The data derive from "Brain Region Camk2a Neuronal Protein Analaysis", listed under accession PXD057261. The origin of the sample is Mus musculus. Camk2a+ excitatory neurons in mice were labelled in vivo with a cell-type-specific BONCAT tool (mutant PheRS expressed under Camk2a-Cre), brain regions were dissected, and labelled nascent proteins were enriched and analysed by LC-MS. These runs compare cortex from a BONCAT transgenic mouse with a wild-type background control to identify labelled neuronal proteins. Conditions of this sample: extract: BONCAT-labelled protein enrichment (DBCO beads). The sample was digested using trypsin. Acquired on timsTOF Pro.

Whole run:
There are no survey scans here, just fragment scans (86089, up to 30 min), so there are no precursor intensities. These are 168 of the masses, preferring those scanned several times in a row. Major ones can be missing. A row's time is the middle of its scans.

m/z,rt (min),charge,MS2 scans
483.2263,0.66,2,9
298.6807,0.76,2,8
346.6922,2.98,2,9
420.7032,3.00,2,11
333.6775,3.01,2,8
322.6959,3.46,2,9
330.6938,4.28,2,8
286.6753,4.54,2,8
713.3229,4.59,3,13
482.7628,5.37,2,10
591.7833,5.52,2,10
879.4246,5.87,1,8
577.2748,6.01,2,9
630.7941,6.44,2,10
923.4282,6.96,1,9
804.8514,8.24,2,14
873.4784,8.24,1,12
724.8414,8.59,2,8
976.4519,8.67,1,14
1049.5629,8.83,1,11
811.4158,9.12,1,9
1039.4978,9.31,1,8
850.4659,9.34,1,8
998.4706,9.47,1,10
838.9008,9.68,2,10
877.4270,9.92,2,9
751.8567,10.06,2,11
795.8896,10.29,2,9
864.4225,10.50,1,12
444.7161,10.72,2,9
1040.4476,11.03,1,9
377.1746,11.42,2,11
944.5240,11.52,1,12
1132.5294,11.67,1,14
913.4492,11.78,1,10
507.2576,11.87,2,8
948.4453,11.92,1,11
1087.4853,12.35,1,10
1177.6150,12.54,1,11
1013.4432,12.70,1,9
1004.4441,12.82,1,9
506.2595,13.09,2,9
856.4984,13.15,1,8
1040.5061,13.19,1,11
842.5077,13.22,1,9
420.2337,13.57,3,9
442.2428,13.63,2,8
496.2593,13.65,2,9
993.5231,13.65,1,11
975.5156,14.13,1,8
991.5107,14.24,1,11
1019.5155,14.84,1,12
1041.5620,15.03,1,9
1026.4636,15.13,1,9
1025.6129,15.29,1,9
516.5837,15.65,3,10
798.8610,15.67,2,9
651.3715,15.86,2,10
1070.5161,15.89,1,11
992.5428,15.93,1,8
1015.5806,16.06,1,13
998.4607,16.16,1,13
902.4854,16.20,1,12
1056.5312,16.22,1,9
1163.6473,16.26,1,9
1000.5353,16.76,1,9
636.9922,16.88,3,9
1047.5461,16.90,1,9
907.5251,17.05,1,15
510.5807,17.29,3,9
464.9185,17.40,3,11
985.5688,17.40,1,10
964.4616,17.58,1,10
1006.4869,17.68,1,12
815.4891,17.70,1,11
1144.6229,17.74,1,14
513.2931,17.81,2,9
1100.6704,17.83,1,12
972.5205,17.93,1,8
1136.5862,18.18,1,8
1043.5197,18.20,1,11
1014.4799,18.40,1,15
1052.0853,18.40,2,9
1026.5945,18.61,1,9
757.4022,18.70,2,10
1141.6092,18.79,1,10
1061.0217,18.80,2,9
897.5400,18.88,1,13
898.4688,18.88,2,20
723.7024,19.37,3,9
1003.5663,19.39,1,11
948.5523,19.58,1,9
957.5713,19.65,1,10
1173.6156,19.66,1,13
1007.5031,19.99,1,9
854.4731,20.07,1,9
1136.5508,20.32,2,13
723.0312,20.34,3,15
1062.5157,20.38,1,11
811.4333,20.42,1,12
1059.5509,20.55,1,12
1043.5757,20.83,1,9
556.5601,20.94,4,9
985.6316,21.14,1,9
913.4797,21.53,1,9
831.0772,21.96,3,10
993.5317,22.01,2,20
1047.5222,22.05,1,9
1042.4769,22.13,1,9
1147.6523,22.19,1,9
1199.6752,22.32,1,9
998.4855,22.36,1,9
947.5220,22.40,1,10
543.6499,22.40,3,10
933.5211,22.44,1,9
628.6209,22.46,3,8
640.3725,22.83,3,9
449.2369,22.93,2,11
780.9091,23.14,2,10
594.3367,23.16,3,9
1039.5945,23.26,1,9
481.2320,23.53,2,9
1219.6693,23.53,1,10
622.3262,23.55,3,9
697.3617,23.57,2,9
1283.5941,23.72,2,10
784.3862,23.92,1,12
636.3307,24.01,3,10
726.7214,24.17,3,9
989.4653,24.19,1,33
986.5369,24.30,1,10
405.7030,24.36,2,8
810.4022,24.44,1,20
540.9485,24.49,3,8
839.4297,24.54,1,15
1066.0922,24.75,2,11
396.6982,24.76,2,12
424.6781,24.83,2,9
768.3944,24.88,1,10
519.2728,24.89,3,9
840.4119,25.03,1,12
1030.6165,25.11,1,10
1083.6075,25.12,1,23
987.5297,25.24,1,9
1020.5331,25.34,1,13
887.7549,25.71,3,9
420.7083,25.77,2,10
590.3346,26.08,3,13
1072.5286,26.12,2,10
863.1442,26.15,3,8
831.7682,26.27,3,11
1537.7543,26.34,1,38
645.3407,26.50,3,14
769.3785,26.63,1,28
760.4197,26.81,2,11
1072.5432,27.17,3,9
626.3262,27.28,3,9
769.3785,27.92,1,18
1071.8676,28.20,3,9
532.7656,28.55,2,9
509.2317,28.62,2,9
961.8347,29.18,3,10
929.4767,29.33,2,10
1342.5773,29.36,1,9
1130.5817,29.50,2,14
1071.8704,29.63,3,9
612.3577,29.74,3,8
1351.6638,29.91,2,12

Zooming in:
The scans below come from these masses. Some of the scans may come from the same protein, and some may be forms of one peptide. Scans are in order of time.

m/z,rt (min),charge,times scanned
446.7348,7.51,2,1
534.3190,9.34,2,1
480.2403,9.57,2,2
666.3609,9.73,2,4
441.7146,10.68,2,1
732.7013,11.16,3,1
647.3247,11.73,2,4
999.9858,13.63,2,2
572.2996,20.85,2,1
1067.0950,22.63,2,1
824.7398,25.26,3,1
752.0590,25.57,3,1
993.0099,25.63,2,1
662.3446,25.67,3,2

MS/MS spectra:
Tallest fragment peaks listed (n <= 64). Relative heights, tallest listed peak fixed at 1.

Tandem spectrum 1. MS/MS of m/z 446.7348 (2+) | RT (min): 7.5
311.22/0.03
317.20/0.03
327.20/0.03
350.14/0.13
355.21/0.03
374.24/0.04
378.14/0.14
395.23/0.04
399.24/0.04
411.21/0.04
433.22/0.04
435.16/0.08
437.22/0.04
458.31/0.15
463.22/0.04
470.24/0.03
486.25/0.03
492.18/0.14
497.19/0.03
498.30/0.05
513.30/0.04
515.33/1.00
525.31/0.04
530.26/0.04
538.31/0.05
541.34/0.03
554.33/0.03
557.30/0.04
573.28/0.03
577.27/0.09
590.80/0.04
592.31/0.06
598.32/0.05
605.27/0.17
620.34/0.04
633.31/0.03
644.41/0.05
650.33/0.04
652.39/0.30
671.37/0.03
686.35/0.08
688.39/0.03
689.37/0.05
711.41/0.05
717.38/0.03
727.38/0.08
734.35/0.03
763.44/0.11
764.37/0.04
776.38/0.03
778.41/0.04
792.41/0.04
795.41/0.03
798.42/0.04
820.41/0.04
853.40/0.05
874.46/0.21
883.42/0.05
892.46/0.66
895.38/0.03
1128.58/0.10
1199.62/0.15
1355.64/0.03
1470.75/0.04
Putative peptide: [Glu->pyro-Glu]-EEHGGLIR (prob. 70%)
Labelled peaks: 350.14 a3; 378.14 b3; 435.16 b4; 458.31 y4; 492.18 b5; 498.30 y5-NH3; 515.33 y5; 577.27 a6; 605.27 b6; 652.39 y6; 892.46 precursor

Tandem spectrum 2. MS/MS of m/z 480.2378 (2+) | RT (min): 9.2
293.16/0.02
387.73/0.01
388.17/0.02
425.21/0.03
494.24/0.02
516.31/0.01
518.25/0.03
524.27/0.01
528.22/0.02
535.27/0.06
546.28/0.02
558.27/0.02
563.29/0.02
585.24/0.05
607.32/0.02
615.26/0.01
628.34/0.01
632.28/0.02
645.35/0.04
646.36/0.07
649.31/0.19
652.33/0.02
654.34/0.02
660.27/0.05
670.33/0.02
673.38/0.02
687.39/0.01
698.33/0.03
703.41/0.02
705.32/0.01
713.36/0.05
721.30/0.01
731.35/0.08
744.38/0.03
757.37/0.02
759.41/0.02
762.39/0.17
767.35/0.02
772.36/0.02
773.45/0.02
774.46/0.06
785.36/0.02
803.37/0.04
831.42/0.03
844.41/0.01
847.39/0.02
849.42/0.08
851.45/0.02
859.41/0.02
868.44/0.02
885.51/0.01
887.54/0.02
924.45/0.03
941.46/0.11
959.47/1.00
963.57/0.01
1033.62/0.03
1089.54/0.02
Putative peptide: QS[Dehydrated]LNC[Carbamidomethyl]LSR (prob. 75%)
Labelled peaks: 293.16 b3-H2O; 388.17 int(LNC[Carbamidomethyl]); 425.21 b4; 518.25 y4-NH3; 535.27 y4; 585.24 b5; 632.28 y5-NH3; 649.31 y5; 698.33 b6; 744.38 y6-H2O; 757.37 a7; 762.39 y6; 767.35 b7-H2O; 785.36 b7; 831.42 y7; 959.47 precursor

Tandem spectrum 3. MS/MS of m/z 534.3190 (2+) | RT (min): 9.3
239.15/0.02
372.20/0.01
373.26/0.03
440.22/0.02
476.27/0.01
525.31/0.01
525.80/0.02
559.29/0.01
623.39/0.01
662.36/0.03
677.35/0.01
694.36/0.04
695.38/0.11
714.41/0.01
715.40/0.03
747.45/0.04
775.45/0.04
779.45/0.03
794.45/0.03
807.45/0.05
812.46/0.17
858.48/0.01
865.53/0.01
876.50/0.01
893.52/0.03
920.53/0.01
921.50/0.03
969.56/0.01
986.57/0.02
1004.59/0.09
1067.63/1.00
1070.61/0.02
Putative peptide: VRPGAVDVVR (prob. 99%)
Labelled peaks: 239.15 b2-NH3; 373.26 y3; 476.27 y9-NH3++; 525.31 precursor-H2O++; 695.38 b7; 715.40 y7; 794.45 b8; 812.46 y8; 876.50 b9-NH3; 893.52 b9; 1067.63 precursor

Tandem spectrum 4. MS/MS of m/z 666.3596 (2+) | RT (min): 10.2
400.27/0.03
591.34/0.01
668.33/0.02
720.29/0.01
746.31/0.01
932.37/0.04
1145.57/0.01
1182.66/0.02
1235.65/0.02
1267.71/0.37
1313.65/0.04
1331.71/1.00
Putative peptide: IRELLQQM[Oxidation]ER (prob. 60%)
Labelled peaks: 1331.71 precursor

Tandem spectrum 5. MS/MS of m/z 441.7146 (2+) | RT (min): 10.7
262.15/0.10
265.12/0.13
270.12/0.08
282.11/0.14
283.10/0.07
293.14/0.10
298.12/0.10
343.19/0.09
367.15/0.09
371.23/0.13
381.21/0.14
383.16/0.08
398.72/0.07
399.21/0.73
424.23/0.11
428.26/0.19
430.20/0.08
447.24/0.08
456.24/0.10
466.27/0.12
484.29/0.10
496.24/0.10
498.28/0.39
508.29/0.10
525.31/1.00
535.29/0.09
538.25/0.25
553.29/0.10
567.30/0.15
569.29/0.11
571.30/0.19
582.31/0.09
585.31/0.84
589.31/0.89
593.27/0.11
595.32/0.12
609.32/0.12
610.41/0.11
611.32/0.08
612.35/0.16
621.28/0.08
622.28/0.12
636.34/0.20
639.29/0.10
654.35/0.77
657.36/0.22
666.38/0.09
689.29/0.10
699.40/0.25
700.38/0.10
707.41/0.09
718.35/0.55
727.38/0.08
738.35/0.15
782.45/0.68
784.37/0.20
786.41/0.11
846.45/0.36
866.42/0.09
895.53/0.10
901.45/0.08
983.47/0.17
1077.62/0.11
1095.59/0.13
Putative peptide: [Gln->pyro-Glu]-QWSVHSR (prob. 99%)
Labelled peaks: 270.12 a2; 298.12 b2; 399.21 y3; 498.28 y4; 567.30 y5-H2O; 585.31 y5; 621.28 b5

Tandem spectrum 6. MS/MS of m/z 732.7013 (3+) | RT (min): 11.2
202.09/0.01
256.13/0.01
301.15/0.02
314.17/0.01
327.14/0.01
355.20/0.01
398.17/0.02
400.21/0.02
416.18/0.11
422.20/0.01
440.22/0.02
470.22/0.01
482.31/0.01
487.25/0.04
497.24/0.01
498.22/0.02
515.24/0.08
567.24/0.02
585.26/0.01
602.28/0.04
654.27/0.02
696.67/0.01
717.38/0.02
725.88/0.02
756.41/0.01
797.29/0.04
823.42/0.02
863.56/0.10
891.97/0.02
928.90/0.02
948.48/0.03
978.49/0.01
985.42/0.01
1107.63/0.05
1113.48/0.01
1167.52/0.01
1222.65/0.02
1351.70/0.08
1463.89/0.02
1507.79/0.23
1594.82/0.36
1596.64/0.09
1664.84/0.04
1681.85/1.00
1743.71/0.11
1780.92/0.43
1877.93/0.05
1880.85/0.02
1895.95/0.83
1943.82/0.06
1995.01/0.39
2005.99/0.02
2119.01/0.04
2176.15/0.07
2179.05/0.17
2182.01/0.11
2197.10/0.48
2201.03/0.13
Putative peptide: SNVDVSSGVEDEDPKRPLPR (prob. 99%)
Labelled peaks: 301.15 b3; 314.17 int(VDV); 416.18 b4; 482.31 y4; 487.25 a5; 497.24 b5-H2O; 498.22 b5-NH3; 515.24 b5; 602.28 b6; 717.38 y12-NH3++; 725.88 y12++; 863.56 y7; 948.48 y17++; 1107.63 y9; 1222.65 y10; 1351.70 y11; 1507.79 y13; 1594.82 y14; 1664.84 y15-NH3; 1681.85 y15; 1780.92 y16; 1877.93 y17-H2O; 1895.95 y17; 1995.01 y18

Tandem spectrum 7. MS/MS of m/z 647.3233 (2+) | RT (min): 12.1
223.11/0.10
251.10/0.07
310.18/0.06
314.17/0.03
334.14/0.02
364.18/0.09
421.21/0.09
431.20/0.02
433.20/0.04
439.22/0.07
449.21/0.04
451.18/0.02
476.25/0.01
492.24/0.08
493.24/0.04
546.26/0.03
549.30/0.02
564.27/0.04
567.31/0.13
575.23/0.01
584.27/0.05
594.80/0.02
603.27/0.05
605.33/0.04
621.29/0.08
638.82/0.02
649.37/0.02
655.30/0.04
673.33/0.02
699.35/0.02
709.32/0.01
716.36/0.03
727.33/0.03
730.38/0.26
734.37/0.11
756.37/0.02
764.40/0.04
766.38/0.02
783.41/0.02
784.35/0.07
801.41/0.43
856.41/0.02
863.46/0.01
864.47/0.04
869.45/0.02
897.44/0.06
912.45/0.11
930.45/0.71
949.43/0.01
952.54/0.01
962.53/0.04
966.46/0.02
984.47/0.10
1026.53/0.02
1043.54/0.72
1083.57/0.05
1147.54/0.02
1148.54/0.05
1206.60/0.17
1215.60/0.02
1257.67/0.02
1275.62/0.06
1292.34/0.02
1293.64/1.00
Putative peptide: SYLEAYKEYK (prob. 99%)
Labelled peaks: 223.11 a2; 251.10 b2; 310.18 y2; 314.17 int(LEA); 421.21 y3-H2O; 439.22 y3; 492.24 int(EAYK); 546.26 b5-H2O; 549.30 y4-H2O; 564.27 b5; 567.31 y4; 584.27 int(YKEY); 594.80 y9-H2O++; 709.32 b6-H2O; 727.33 b6; 730.38 y5; 783.41 y6-H2O; 801.41 y6; 912.45 y7-H2O; 930.45 y7; 966.46 b8-H2O; 984.47 b8; 1043.54 y8; 1147.54 b9; 1206.60 y9

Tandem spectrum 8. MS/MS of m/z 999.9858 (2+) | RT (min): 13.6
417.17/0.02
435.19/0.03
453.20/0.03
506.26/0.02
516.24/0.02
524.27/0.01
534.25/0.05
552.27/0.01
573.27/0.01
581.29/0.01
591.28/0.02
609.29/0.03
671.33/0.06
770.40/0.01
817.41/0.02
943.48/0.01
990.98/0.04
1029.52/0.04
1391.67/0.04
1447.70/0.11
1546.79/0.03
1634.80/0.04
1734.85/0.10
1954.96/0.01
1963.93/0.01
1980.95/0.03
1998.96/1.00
Putative peptide: TYTSVGPTYSTAVHNC[Carbamidomethyl]LK (prob. 90%)
Labelled peaks: 435.19 b4-H2O; 453.20 b4; 506.26 y9-H2O++; 524.27 a5; 534.25 b5-H2O; 552.27 b5; 581.29 a6; 591.28 b6-H2O; 609.29 b6; 671.33 y5; 770.40 y6; 817.41 y15++; 990.98 precursor-H2O++; 1029.52 y9; 1447.70 y13; 1734.85 y16; 1998.96 precursor

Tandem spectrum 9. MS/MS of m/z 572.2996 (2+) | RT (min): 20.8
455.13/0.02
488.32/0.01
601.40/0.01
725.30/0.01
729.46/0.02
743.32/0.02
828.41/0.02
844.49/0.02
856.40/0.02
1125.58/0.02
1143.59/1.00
Putative peptide: C[Pyro-carbamidomethyl]RDGALSLLR (prob. 40%)
Labelled peaks: 455.13 b4-NH3; 488.32 y4; 601.40 y5; 725.30 b7-H2O; 729.46 y7; 743.32 b7; 844.49 y8; 856.40 b8; 1143.59 precursor

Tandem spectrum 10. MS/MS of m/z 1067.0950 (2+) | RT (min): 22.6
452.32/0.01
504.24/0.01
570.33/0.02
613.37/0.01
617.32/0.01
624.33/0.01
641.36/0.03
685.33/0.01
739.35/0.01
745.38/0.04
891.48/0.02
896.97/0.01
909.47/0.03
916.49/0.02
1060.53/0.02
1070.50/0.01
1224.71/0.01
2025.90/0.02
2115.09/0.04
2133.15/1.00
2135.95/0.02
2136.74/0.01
Putative peptide: LGGLTQAPGNPVLAVQINQDK (prob. 90%)
Labelled peaks: 504.24 y4; 570.33 b6; 617.32 y5; 624.33 b7-NH3; 641.36 b7; 745.38 y6; 891.48 b10-H2O; 896.97 y17++; 909.47 b10; 1224.71 y11; 2133.15 precursor

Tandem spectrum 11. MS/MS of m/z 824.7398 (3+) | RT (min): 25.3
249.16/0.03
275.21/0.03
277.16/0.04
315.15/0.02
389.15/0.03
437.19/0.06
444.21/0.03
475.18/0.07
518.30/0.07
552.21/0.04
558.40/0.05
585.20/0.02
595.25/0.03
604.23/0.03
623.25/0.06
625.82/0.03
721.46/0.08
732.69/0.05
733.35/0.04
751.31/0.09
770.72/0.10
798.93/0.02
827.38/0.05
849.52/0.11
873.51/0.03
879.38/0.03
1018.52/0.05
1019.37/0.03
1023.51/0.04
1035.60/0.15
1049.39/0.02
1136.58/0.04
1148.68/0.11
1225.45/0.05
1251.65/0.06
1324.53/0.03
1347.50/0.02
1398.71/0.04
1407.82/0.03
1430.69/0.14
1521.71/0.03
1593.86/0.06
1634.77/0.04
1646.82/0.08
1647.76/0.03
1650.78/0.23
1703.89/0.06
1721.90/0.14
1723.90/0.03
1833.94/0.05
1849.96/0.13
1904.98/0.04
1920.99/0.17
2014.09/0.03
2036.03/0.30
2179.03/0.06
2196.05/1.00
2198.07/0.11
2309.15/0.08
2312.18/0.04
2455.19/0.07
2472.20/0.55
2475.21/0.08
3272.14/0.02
Putative peptide: YLC[Carbamidomethyl]DAQQC[Carbamidomethyl]ADVIWQYGLLKK (prob. 99%)
Labelled peaks: 249.16 a2; 275.21 y2; 277.16 b2; 315.15 int(WQ); 437.19 b3; 518.30 y8++; 552.21 b4; 558.40 y5; 595.25 a5; 623.25 b5; 721.46 y6; 732.69 y18+++; 751.31 b6; 849.52 y7; 879.38 b7; 1018.52 y17++; 1035.60 y8; 1148.68 y9; 1225.45 b10; 1324.53 b11; 1593.86 y13; 1703.89 y14-H2O; 1721.90 y14; 1849.96 y15; 1920.99 y16; 2036.03 y17; 2179.03 y18-NH3; 2196.05 y18; 2309.15 y19; 2472.20 precursor

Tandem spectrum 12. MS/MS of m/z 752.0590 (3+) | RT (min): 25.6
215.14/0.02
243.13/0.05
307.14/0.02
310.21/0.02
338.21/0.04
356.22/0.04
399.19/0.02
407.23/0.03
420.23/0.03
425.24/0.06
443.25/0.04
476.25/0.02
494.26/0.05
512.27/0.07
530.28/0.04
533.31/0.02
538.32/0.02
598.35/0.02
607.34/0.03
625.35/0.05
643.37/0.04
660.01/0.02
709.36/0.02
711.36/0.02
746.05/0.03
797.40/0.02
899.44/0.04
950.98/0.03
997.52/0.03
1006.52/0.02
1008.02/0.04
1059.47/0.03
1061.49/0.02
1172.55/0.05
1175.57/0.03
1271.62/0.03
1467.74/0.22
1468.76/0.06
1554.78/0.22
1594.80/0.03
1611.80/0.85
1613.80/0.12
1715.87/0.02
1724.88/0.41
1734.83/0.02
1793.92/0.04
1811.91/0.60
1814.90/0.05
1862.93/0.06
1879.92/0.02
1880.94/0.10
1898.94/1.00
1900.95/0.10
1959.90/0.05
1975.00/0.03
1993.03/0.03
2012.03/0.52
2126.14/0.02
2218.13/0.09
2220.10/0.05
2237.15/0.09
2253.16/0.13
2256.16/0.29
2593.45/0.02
Putative peptide: ELLSSLGSPVVLC[Carbamidomethyl]HNDLLC[Carbamidomethyl]K (prob. 99%)
Labelled peaks: 243.13 b2; 307.14 y2; 338.21 b3-H2O; 356.22 b3; 420.23 y3; 425.24 b4-H2O; 443.25 b4; 512.27 b5-H2O; 530.28 b5; 533.31 y4; 625.35 b6-H2O; 643.37 b6; 746.05 precursor-H2O+++; 797.40 y14-H2O++; 899.44 y7; 997.52 y18-H2O++; 1006.52 y18++; 1059.47 y8; 1172.55 y9; 1271.62 y10; 1467.74 y12; 1554.78 y13; 1611.80 y14; 1724.88 y15; 1793.92 y16-H2O; 1811.91 y16; 1880.94 y17-H2O; 1898.94 y17; 2012.03 y18

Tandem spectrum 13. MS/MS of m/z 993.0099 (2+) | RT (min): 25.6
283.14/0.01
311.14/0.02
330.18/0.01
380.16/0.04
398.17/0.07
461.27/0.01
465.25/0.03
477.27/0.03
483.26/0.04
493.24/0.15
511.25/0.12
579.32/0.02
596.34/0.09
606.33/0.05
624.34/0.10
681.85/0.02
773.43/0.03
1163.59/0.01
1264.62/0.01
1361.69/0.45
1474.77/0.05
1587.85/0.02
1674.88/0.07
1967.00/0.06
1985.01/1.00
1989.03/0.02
Putative peptide: YFSLIPTGFADENINKR (prob. 90%)
Labelled peaks: 283.14 a2; 311.14 b2; 380.16 b3-H2O; 398.17 b3; 461.27 int(FSLI); 483.26 a4; 493.24 b4-H2O; 511.25 b4; 596.34 a5; 606.33 b5-H2O; 624.34 b5; 773.43 y6; 1163.59 y10; 1264.62 y11; 1361.69 y12; 1474.77 y13; 1587.85 y14; 1674.88 y15; 1985.01 precursor

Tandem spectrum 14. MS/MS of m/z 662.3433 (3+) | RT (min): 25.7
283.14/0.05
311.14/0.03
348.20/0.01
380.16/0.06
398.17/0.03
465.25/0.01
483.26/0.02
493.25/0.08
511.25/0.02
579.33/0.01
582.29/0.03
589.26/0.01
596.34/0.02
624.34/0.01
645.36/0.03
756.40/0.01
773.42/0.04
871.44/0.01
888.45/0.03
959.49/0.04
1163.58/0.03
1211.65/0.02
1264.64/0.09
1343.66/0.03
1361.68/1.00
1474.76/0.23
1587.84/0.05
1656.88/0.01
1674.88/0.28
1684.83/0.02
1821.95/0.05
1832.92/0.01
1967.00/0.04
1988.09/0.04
The same neutral mass as scan 13, at another charge and at about the same time. Recurring here: that scan's b5, y6, y10, y11, y12, y13, y14 and y15.
Putative peptide: YFSLIPTGFADENINKR (prob. 99%)
Labelled peaks: 283.14 a2; 311.14 b2; 380.16 b3-H2O; 398.17 b3; 493.25 b4-H2O; 511.25 b4; 582.29 y10++; 589.26 int(PTGFAD); 596.34 a5; 624.34 b5; 756.40 y6-NH3; 773.42 y6; 871.44 y7-NH3; 888.45 y7; 959.49 y8; 1163.58 y10; 1264.64 y11; 1343.66 y12-H2O; 1361.68 y12; 1474.76 y13; 1587.84 y14; 1656.88 y15-H2O; 1674.88 y15; 1821.95 y16

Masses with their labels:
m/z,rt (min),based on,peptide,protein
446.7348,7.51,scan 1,[Glu->pyro-Glu]-EEHGGLIR (uncertain),"U2af2, if the peptide is right"
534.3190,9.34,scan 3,VRPGAVDVVR,Pitpnm3
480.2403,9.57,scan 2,QS[Dehydrated]LNC[Carbamidomethyl]LSR (uncertain),"Lancl1, if the peptide is right"
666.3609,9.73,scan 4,IRELLQQM[Oxidation]ER (uncertain),"Lancl1, if the peptide is right"
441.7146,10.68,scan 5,[Gln->pyro-Glu]-QWSVHSR,Pde1b
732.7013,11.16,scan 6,SNVDVSSGVEDEDPKRPLPR,Pitpnm3
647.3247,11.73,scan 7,SYLEAYKEYK,Etnk1
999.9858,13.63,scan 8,TYTSVGPTYSTAVHNC[Carbamidomethyl]LK,Pde1b
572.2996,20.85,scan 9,C[Pyro-carbamidomethyl]RDGALSLLR (only a guess),"Etnk1, if the peptide is right"
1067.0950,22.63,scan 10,LGGLTQAPGNPVLAVQINQDK,U2af2
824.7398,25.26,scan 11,YLC[Carbamidomethyl]DAQQC[Carbamidomethyl]ADVIWQYGLLKK,Lancl1
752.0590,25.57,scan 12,ELLSSLGSPVVLC[Carbamidomethyl]HNDLLC[Carbamidomethyl]K,Etnk1
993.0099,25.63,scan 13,YFSLIPTGFADENINKR,Etnk1
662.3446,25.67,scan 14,YFSLIPTGFADENINKR,Etnk1

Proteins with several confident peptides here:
- Scans 3 and 6: 2 peptides of Membrane-associated phosphatidylinositol transfer protein 3 (Pitpnm3, Q3UHE1). These scans cover residues 321-340 and 760-769 of its 974 residues.
- Scans 5 and 8: 2 peptides of Dual specificity calcium/calmodulin-dependent 3',5'-cyclic nucleotide phosphodiesterase 1B (Pde1b, Q01065). These scans cover residues 141-158 and 376-382 of its 535 residues.
- Scans 7, 12, 13 and 14: 3 peptides of Ethanolamine kinase 1 (Etnk1, Q9D4V0). These scans cover residues 170-186, 206-225 and 283-292 of its 363 residues. Scan 9 may belong here too.